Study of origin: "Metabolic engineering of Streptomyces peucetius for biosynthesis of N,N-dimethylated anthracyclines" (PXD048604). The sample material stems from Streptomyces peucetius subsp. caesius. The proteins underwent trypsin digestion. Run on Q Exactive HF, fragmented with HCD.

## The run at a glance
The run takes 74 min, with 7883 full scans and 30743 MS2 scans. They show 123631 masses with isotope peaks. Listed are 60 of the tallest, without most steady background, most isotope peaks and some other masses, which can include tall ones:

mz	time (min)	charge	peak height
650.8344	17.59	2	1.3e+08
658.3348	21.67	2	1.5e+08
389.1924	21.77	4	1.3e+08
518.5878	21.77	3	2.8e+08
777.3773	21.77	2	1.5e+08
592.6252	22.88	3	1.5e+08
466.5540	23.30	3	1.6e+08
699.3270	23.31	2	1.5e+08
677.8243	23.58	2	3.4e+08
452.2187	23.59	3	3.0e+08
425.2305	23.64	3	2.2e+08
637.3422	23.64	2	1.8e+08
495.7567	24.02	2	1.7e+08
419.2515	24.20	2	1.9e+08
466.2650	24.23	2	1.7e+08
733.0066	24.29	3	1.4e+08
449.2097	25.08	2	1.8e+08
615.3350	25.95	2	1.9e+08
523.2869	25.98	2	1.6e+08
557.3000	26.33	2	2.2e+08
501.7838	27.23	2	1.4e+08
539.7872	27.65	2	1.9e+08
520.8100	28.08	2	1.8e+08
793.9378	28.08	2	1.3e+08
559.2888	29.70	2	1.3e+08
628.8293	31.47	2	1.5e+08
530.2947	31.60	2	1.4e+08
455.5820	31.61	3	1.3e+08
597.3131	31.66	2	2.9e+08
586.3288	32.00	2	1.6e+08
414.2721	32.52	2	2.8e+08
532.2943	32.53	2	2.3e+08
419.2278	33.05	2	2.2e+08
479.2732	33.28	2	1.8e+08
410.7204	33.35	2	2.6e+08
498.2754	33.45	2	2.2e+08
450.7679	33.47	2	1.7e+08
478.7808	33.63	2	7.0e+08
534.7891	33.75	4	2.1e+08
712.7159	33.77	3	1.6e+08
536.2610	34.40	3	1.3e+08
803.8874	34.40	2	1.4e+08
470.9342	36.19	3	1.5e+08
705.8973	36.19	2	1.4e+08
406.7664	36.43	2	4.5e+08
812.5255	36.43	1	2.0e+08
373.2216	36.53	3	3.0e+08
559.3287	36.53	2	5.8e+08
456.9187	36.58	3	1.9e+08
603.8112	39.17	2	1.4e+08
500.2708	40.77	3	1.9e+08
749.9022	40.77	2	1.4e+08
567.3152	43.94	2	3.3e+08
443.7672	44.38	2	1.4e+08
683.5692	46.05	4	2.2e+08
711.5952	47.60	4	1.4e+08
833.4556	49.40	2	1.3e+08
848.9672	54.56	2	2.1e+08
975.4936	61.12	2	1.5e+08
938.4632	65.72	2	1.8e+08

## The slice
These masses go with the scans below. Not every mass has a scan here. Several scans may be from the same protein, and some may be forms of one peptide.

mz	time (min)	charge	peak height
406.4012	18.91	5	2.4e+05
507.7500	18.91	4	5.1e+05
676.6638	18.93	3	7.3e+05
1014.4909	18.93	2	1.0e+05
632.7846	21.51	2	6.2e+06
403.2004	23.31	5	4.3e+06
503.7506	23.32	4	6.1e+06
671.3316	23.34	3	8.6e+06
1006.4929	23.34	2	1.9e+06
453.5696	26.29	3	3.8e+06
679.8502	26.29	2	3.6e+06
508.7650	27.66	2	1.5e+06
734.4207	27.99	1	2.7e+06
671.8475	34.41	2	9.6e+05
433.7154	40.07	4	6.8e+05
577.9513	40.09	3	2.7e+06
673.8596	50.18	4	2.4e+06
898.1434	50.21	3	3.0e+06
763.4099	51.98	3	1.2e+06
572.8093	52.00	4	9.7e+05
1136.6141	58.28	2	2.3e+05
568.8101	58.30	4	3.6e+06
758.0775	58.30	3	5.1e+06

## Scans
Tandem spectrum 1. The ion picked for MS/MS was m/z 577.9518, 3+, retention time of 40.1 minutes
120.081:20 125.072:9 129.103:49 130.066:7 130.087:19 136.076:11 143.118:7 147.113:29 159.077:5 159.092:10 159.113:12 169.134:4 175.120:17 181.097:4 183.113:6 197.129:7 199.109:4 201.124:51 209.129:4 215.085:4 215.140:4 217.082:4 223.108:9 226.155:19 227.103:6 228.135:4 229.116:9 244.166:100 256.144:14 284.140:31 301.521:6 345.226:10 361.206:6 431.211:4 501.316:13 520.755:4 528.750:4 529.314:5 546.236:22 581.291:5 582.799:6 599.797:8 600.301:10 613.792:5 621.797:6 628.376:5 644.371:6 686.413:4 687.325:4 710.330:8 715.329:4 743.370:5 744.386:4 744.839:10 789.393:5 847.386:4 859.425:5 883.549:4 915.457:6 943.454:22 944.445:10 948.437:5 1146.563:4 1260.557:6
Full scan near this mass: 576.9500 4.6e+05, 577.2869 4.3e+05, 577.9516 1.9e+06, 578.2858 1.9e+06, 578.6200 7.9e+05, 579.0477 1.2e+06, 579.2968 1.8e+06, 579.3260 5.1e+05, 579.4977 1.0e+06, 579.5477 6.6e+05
Fragment matches: 120.081 is imm(F), 129.103 is y1-H2O, 130.087 is y1-NH3, 147.113 is y1, 159.092 is imm(W), 199.109 is int EP-CO, 201.124 is a2, 226.155 is y2-H2O, 227.103 is int EP, 229.116 is b2, 244.166 is y2, 256.144 is int PW-CO, 284.140 is int PW, 431.211 is int PWF, 520.755 is b9 2+, 546.236 is int PWFD, 613.792 is b10 2+, 687.325 is b11 2+, 743.370 is b6, 744.839 is b12 2+, 789.393 is y6, 915.457 is a8, 943.454 is b8
Proposed peptides:
1. DLDDRKAEPWFDPK - very high, 99%
Source protein: Mycothiol acetyltransferase (mshD, A0ABY6I7P0)

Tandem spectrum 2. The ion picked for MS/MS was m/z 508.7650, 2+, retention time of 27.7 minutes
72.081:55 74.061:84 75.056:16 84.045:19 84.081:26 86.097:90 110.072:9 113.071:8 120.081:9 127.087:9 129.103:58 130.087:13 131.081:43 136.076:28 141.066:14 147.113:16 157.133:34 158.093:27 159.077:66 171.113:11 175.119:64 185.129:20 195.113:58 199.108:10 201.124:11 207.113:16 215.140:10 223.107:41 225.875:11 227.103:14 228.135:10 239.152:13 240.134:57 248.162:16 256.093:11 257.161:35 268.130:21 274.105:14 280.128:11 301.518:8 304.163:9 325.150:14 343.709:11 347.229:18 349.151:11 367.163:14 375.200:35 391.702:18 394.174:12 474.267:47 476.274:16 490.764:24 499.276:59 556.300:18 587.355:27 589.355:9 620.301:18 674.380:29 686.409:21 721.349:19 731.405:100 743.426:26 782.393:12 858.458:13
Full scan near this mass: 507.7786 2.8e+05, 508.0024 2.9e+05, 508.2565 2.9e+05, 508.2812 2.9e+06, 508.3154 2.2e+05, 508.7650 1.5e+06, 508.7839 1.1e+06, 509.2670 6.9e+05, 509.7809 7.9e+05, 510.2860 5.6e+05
Fragment matches: 72.081 is imm(V), 74.061 is a1, 84.045 is imm(E-H2O), 84.081 is imm(K-NH3), 86.097 is imm(L/I), 129.103 is y1-H2O, 130.087 is y1-NH3, 131.081 is a2, 141.066 is b2-H2O, 147.113 is y1, 159.077 is b2, 248.162 is y2, 256.093 is b3-H2O, 274.105 is b3, 343.709 is y6 2+, 347.229 is y3, 476.274 is y4, 589.355 is y5, 686.409 is y6, 743.426 is y7, 858.458 is y8
Proposed peptides:
1. TGDGPLEVTK - high, 90%
Source protein: DUF3117 domain-containing protein (OGH68_24025, A0ABY6IB43)

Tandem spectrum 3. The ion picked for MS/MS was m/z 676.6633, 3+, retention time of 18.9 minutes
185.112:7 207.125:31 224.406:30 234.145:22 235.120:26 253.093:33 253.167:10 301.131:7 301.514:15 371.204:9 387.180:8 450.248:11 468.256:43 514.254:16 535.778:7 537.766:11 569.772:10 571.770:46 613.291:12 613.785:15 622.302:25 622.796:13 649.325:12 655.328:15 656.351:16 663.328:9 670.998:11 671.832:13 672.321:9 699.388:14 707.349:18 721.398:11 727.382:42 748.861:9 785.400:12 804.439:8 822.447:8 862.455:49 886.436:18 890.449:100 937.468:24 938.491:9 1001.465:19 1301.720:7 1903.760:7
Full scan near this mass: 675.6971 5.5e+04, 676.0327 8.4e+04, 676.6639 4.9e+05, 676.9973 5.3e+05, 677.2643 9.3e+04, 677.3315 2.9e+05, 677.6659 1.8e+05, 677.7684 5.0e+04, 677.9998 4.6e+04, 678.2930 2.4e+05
Fragment matches: 207.125 is int PH-CO, 234.145 is y2, 235.120 is int PH, 253.093 is int HD, 253.167 is b2-NH3, 301.131 is int YH, 371.204 is y3, 450.248 is y4-H2O, 468.256 is y4, 514.254 is b9 2+, 537.766 is y10-CH4SO 2+, 569.772 is y10 2+, 571.770 is b10 2+, 613.291 is b11-H2O 2+, 613.785 is b11-NH3 2+, 622.302 is b11 2+, 655.328 is precursor-CH4SO 3+, 656.351 is b6, 663.328 is b12-NH3 2+, 670.998 is precursor-NH3 3+, 671.832 is b12 2+, 699.388 is a7, 707.349 is b13 2+, 721.398 is y7-CH4SO, 727.382 is b7, 785.400 is y7, 822.447 is y8-CH4SO, 862.455 is a8, 886.436 is y8, 890.449 is b8, 937.468 is y9-CH4SO, 1001.465 is y9
Proposed peptides:
1. LRNANSAYHDTVAM(+15.99)PHSK - very high, 99%

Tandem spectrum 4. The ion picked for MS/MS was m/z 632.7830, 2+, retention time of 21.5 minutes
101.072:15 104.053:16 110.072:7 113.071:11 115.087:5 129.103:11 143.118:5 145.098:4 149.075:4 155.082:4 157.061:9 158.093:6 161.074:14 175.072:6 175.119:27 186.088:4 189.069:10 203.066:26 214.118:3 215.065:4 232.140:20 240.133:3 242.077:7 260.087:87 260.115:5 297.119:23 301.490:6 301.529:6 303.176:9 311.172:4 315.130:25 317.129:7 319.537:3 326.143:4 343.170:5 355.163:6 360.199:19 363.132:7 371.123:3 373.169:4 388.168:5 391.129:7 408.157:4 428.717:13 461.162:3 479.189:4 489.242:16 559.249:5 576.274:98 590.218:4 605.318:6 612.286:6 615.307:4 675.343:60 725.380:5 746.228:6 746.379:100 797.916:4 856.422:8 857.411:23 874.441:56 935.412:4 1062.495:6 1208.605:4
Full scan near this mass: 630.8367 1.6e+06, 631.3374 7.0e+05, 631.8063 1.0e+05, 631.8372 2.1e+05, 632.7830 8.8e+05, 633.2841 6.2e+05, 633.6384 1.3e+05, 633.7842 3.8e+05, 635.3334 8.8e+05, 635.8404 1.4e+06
Fragment matches: 101.072 is imm(Q), 104.053 is imm(M), 158.093 is y1-NH3, 161.074 is int GM-CO, 175.072 is a2, 175.119 is y1, 186.088 is int QG, 189.069 is int GM, 203.066 is b2, 232.140 is y2, 242.077 is b3-H2O, 260.087 is b3, 297.119 is int EQG-H2O, 315.130 is int EQG, 317.129 is int GMQ, 343.170 is y3-NH3, 360.199 is y3, 363.132 is a4, 388.168 is int GMQA, 391.129 is b4, 428.717 is y8-H2O 2+, 489.242 is y4, 559.249 is y5-NH3, 576.274 is y5, 590.218 is b6, 675.343 is y6, 746.379 is y7, 856.422 is y8-H2O, 857.411 is y8-NH3, 874.441 is y8, 1062.495 is y10
Proposed peptides:
1. SDGMQAVSEQGR - very high, 99%
Source protein: Mycothiol acetyltransferase (mshD, A0ABY6I7P0)

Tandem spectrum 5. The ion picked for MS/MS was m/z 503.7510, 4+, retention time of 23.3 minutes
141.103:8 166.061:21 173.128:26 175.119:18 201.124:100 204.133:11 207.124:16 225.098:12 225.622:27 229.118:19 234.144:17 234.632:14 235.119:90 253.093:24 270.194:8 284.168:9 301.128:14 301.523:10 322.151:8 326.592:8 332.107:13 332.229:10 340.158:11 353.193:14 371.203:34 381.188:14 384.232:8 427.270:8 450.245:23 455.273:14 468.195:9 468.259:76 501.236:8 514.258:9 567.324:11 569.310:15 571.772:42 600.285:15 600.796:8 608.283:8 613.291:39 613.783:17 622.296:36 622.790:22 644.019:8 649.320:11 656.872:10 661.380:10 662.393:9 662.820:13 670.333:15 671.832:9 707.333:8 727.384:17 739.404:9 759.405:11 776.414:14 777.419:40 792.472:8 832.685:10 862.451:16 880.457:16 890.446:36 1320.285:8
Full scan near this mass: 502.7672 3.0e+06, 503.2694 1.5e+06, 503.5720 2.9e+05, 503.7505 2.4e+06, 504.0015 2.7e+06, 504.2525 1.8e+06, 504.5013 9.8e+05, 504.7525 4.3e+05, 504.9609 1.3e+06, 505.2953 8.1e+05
Compared with scan 3, this peptide measures about 15.99 Da lighter. Recurring here: that scan's b9 2+, b10 2+, b11 2+, b12 2+, b13 2+, y2, y3 and y4.
Fragment matches: 234.144 is y2, 234.632 is y4 2+, 270.194 is b2, 322.151 is int PHS, 353.193 is y3-H2O, 371.203 is y3, 384.232 is b3, 450.245 is y4-H2O, 455.273 is b4, 468.259 is y4, 514.258 is b9 2+, 569.310 is b5, 571.772 is b10 2+, 613.291 is b11-H2O 2+, 613.783 is b11-NH3 2+, 622.296 is b11 2+, 662.820 is b12-H2O 2+, 670.333 is y6, 671.832 is b12 2+, 707.333 is b13 2+, 727.384 is b7, 862.451 is a8, 890.446 is b8
Proposed peptides:
1. LRNANSAYHDTVAMPHSK - very high, 99%

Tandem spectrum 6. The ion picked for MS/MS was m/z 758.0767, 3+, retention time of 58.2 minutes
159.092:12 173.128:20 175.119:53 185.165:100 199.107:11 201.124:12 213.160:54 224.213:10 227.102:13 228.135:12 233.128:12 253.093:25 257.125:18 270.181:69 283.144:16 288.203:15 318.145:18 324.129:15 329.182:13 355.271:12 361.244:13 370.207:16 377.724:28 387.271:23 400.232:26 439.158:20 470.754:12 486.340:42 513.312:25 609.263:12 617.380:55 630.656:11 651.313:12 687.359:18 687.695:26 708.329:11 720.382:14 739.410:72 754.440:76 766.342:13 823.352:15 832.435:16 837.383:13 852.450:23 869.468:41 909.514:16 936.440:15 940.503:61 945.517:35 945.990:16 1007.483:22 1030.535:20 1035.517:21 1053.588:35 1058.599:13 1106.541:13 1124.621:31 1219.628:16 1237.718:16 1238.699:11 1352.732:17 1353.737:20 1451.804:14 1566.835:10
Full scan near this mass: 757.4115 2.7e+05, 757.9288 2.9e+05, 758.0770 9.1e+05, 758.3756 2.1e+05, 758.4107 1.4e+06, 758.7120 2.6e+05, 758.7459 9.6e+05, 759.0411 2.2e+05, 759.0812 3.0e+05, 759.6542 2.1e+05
Fragment matches: 175.119 is y1, 185.165 is a2, 213.160 is b2, 228.135 is int GIG, 253.093 is int HD, 270.181 is b3, 288.203 is y2, 324.129 is int GEH, 377.724 is y6 2+, 387.271 is y3, 439.158 is int GEHD, 470.754 is y8 2+, 486.340 is y4, 617.380 is y5, 687.359 is y19 3+, 687.695 is y19 3+ isotope, 720.382 is y20 3+, 754.440 is y6, 852.450 is y15 2+, 869.468 is y7, 940.503 is y8, 1030.535 is y19 2+, 1035.517 is b10, 1053.588 is y9, 1124.621 is y10, 1219.628 is b12, 1237.718 is y11, 1352.732 is y12, 1353.737 is y12 isotope, 1451.804 is y13, 1566.835 is y14
Proposed peptides:
1. IVGIGEHDVDLALADHMVVLR - very high, 99%
Further peaks fit a co-eluting peptide: FYGSPHAGTWPYGLPELPGAR [z=3] - 400.232 is y4, 513.312 is y5, 739.410 is y7, 909.514 is y9

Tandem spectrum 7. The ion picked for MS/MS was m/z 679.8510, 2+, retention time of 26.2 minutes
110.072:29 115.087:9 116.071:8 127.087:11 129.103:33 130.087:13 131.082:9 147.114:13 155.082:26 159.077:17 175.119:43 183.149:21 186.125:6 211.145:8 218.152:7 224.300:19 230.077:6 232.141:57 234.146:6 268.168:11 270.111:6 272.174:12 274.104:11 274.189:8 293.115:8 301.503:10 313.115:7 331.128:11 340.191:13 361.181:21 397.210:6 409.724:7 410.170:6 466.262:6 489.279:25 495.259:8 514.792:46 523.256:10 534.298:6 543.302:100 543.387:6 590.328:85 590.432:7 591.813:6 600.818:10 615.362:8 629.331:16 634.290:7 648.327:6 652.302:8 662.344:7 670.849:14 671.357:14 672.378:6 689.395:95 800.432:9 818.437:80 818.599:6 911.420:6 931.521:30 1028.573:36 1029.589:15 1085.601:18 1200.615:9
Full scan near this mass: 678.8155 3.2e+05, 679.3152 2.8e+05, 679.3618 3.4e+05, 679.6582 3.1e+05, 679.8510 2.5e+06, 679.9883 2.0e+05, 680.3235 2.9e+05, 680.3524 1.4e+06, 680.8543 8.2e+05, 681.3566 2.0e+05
Relative to scan 2, this peptide measures about 342.17 Da heavier. Shared peaks include that scan's b2 and b3. Shifted by that mass: scan 2's y1 to 489.279 (y4 here), y2 to 590.328 (y5 here), y3 to 689.395 (y6 here), y4 to 818.437 (y7 here), y5 to 931.521 (y8 here).
Fragment matches: 127.087 is int GP-CO, 131.082 is a2, 155.082 is int GP, 159.077 is b2, 175.119 is y1, 183.149 is int PL-CO, 211.145 is int PL, 230.077 is int GDG, 232.141 is y2, 268.168 is int GPL, 270.111 is int DGP, 274.104 is b3, 313.115 is b4-H2O, 331.128 is b4, 361.181 is y3, 397.210 is int GPLE, 409.724 is y7 2+, 410.170 is b5-H2O, 466.262 is y8 2+, 489.279 is y4, 514.792 is y9 2+, 523.256 is b6-H2O, 534.298 is y10-H2O 2+, 543.302 is y10 2+, 590.328 is y5, 591.813 is y11-H2O 2+, 600.818 is y11 2+, 629.331 is y12 2+, 652.302 is b7-H2O, 670.849 is precursor-H2O 2+, 671.357 is precursor-H2O 2+ isotope, 672.378 is y6-NH3, 689.395 is y6, 800.432 is y7-H2O, 818.437 is y7, 931.521 is y8, 1028.573 is y9, 1085.601 is y10, 1200.615 is y11
Proposed peptides:
1. TGDGPLEVTKEGR - very high, 99%
Source protein: DUF3117 domain-containing protein (OGH68_24025, A0ABY6IB43)

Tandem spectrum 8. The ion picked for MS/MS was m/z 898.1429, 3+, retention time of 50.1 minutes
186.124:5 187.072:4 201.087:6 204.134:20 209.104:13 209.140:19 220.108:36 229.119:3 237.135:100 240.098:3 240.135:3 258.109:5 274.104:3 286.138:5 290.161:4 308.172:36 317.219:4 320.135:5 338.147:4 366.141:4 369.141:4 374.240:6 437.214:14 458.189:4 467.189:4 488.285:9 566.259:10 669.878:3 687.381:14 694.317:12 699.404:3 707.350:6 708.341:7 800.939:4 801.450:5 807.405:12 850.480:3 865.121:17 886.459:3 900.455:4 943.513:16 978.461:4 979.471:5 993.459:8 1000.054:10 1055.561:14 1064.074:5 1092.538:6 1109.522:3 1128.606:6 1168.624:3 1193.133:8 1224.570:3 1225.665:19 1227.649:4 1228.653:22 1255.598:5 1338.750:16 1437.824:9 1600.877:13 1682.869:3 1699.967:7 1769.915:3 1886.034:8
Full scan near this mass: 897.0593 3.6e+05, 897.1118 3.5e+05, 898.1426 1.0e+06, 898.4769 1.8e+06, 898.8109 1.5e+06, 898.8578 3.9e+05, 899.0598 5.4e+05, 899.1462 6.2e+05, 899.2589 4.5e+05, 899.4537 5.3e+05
Fragment matches: 186.124 is y2-H2O, 187.072 is int GE, 201.087 is int AE, 204.134 is y2, 209.104 is int HA, 209.140 is a2, 229.119 is int EV, 237.135 is b2, 240.098 is int EQ-H2O, 258.109 is int EQ, 286.138 is int GEV, 290.161 is b3-H2O, 308.172 is b3, 317.219 is y3, 320.135 is int HAE-H2O, 338.147 is int HAE, 374.240 is y4, 437.214 is b4, 458.189 is int AEEQ, 467.189 is int HAEE, 488.285 is y6, 566.259 is b5, 669.878 is y14 2+, 687.381 is y8, 694.317 is b6, 800.939 is y16 2+, 807.405 is b7, 850.480 is y17 2+, 865.121 is y25 3+, 943.513 is y19 2+, 993.459 is b9, 1000.054 is y20 2+, 1055.561 is y11, 1064.074 is y21 2+, 1092.538 is b10, 1128.606 is y22 2+, 1193.133 is y23 2+, 1225.665 is y13, 1228.653 is y24 2+, 1255.598 is b11, 1338.750 is y14, 1437.824 is y15, 1600.877 is y16, 1699.967 is y17, 1886.034 is y19
Proposed peptides:
1. VHAEEQLGEVYVLGIRPDAQGGGLGK - very high, 99%
Source protein: Mycothiol acetyltransferase (mshD, A0ABY6I7P0)

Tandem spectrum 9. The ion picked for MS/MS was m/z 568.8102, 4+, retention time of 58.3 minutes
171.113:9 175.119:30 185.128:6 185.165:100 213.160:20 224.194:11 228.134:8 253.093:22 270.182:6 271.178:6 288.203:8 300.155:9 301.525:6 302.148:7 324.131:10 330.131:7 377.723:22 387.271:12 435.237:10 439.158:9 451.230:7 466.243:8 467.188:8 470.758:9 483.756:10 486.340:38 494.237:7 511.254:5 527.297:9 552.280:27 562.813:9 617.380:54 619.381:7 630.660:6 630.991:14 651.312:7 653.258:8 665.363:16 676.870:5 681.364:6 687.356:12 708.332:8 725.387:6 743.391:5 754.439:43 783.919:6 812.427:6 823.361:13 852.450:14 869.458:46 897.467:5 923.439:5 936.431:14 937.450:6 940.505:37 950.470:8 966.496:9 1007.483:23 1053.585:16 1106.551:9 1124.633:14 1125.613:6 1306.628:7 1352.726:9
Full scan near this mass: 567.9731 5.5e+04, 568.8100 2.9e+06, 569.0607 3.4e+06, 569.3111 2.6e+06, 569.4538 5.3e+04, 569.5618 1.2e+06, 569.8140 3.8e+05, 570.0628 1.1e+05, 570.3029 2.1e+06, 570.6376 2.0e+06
Same neutral mass as scan 6, at another charge and at about the same time. Recurring here: that scan's y7, y8, y8 2+, y9, y10, y12, y15 2+ and y19 3+.
Fragment matches: 171.113 is int GI, 175.119 is y1, 185.128 is int LA, 185.165 is a2, 213.160 is b2, 228.134 is int GIG, 253.093 is int HD, 270.182 is b3, 271.178 is y2-NH3, 288.203 is y2, 300.155 is int IGE, 324.131 is int GEH, 330.131 is int DVD, 377.723 is y6 2+, 387.271 is y3, 435.237 is y7 2+, 439.158 is int GEHD, 467.188 is int HDVD, 470.758 is y8 2+, 486.340 is y4, 527.297 is y9 2+, 562.813 is y10 2+, 617.380 is y5, 630.660 is y17 3+, 676.870 is y12 2+, 687.356 is y19 3+, 754.439 is y6, 783.919 is y14 2+, 852.450 is y15 2+, 869.458 is y7, 940.505 is y8, 1053.585 is y9, 1124.633 is y10, 1352.726 is y12
Proposed peptides:
1. IVGIGEHDVDLALADHMVVLR - very high, 99%

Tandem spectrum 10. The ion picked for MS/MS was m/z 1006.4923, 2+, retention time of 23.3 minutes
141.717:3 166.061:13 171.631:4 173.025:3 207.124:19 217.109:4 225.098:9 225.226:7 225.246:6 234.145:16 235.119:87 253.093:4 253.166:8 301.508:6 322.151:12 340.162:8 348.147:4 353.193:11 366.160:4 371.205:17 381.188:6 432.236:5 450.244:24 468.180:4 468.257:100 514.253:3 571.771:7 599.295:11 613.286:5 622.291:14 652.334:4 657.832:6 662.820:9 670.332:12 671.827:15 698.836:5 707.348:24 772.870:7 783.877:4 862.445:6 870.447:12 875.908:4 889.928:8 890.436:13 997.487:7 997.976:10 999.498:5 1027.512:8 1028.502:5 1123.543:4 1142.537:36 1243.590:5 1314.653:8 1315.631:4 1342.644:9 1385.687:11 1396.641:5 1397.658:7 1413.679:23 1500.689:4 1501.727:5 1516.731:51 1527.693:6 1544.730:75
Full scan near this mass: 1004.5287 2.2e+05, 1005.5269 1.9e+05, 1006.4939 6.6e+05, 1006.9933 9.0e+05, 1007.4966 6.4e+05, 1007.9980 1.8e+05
The same neutral mass as scan 5, in a different charge state and at about the same time. Shared peaks include scan 5's b10 2+, b11 2+, b12 2+, b13 2+, y2, y3, y4 and y6.
Fragment matches: 207.124 is int PH-CO, 225.098 is int HS, 234.145 is y2, 235.119 is int PH, 253.093 is int HD, 253.166 is b2-NH3, 322.151 is int PHS, 353.193 is y3-H2O, 366.160 is int MPH, 371.205 is y3, 450.244 is y4-H2O, 468.257 is y4, 514.253 is b9 2+, 571.771 is b10 2+, 599.295 is y5, 613.286 is b11-H2O 2+, 622.291 is b11 2+, 652.334 is y6-H2O, 662.820 is b12-H2O 2+, 670.332 is y6, 671.827 is b12 2+, 698.836 is b13-NH3 2+, 707.348 is b13 2+, 772.870 is b14 2+, 870.447 is y8, 889.928 is b16 2+, 890.436 is b8, 997.487 is precursor-H2O 2+, 997.976 is precursor-NH3 2+, 1027.512 is b9, 1142.537 is b10, 1243.590 is b11, 1314.653 is a12, 1342.644 is b12, 1385.687 is a13, 1396.641 is b13-NH3, 1413.679 is b13, 1516.731 is a14, 1527.693 is b14-NH3, 1544.730 is b14
Proposed peptides:
1. LRNANSAYHDTVAMPHSK - very high, 99%

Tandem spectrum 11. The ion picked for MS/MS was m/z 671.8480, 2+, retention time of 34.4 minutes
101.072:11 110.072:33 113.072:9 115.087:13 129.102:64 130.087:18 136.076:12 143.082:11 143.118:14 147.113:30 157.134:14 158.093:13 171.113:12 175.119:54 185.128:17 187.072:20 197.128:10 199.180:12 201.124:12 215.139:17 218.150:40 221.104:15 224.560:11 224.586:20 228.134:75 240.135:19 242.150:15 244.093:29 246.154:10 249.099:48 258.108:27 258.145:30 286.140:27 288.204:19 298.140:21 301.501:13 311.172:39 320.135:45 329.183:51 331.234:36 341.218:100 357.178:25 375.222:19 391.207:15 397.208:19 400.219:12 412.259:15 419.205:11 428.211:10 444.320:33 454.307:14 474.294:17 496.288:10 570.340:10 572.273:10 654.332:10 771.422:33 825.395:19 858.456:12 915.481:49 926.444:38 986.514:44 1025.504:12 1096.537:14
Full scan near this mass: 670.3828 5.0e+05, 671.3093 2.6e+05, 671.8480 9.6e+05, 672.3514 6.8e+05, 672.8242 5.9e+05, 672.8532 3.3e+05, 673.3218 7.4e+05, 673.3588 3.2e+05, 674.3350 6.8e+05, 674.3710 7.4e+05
Fragment matches: 129.102 is y1-H2O, 130.087 is y1-NH3, 147.113 is y1, 187.072 is b2, 242.150 is int GLA, 244.093 is b3, 258.145 is y2-H2O, 286.140 is int N(+0.98)GL, 298.140 is int PAE, 329.183 is a4, 357.178 is b4, 375.222 is y3, 397.208 is int PAEV, 400.219 is a5, 428.211 is b5, 474.294 is y4, 572.273 is b7, 771.422 is y7, 858.456 is y8, 915.481 is y9, 986.514 is y10
Proposed peptides:
1. AN(+0.98)GLAGSPAEVVEK - very high, 98%

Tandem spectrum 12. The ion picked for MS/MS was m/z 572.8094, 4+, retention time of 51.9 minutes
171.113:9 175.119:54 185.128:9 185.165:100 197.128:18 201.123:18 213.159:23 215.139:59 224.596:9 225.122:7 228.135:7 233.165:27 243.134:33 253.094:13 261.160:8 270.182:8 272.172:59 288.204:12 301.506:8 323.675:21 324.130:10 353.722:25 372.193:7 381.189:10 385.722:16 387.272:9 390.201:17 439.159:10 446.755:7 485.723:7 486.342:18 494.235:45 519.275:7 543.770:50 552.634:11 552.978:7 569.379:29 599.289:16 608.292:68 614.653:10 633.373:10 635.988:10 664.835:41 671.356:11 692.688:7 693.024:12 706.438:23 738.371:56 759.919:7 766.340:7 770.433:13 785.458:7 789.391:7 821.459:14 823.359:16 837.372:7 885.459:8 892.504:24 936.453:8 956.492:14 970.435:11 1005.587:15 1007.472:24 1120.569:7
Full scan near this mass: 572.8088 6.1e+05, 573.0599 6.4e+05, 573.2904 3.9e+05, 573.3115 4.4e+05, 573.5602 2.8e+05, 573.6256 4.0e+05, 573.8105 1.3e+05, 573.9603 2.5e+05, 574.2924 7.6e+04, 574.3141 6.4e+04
Relative to scan 9, the neutral mass is about 16.00 Da heavier. Shared peaks include scan 9's b2, b3, y1, y2, y3 and y4. Shifted by that mass, divided by the ion's charge: scan 9's y5 to 633.373, y6 to 770.433, y6 2+ to 385.722, y7 to 885.459, y8 to 956.492.
Fragment matches: 175.119 is y1, 185.165 is a2, 213.159 is b2, 228.135 is int GIG, 270.182 is b3, 288.204 is y2, 324.130 is int GEH, 353.722 is y6-CH4SO 2+, 385.722 is y6 2+, 387.272 is y3, 439.159 is int GEHD, 486.342 is y4, 569.379 is y5-CH4SO, 633.373 is y5, 635.988 is y17 3+, 692.688 is y19 3+, 693.024 is y19 3+ isotope, 706.438 is y6-CH4SO, 770.433 is y6, 821.459 is y7-CH4SO, 885.459 is y7, 892.504 is y8-CH4SO, 956.492 is y8, 1005.587 is y9-CH4SO
Proposed peptides:
1. IVGIGEHDVDLALADHM(+15.99)VVLR - very high, 99%

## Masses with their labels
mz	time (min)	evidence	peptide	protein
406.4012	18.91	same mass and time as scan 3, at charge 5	LRNANSAYHDTVAM(+15.99)PHSK	-
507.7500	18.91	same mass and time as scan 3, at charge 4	LRNANSAYHDTVAM(+15.99)PHSK	-
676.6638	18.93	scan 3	LRNANSAYHDTVAM(+15.99)PHSK	-
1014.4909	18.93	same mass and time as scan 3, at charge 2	LRNANSAYHDTVAM(+15.99)PHSK	-
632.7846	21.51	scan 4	SDGMQAVSEQGR	mshD
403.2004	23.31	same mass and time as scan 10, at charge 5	LRNANSAYHDTVAMPHSK	-
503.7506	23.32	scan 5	LRNANSAYHDTVAMPHSK	-
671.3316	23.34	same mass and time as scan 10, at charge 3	LRNANSAYHDTVAMPHSK	-
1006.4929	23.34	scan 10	LRNANSAYHDTVAMPHSK	-
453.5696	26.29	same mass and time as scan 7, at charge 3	TGDGPLEVTKEGR	DUF3117 domain-containing protein (A0ABY6IB43)
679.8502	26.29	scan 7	TGDGPLEVTKEGR	DUF3117 domain-containing protein (A0ABY6IB43)
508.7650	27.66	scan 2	TGDGPLEVTK	DUF3117 domain-containing protein (A0ABY6IB43)
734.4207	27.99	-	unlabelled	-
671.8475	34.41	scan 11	AN(+0.98)GLAGSPAEVVEK	-
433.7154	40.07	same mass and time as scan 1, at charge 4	DLDDRKAEPWFDPK	mshD
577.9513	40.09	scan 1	DLDDRKAEPWFDPK	mshD
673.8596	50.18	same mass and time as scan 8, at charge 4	VHAEEQLGEVYVLGIRPDAQGGGLGK	mshD
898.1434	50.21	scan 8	VHAEEQLGEVYVLGIRPDAQGGGLGK	mshD
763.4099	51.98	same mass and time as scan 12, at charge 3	IVGIGEHDVDLALADHM(+15.99)VVLR	-
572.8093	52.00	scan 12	IVGIGEHDVDLALADHM(+15.99)VVLR	-
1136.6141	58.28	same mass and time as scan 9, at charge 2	IVGIGEHDVDLALADHMVVLR	-
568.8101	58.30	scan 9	IVGIGEHDVDLALADHMVVLR	-
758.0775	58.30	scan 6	IVGIGEHDVDLALADHMVVLR	-

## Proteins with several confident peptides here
- Scans 1, 4 and 8: 3 peptides of Mycothiol acetyltransferase (mshD, A0ABY6I7P0). These scans cover residues 38-49, 199-212 and 231-256 of its 307 residues.
- Scans 2 and 7: 2 peptides of DUF3117 domain-containing protein (OGH68_24025, A0ABY6IB43). These scans cover residues 8-20 of its 55 residues.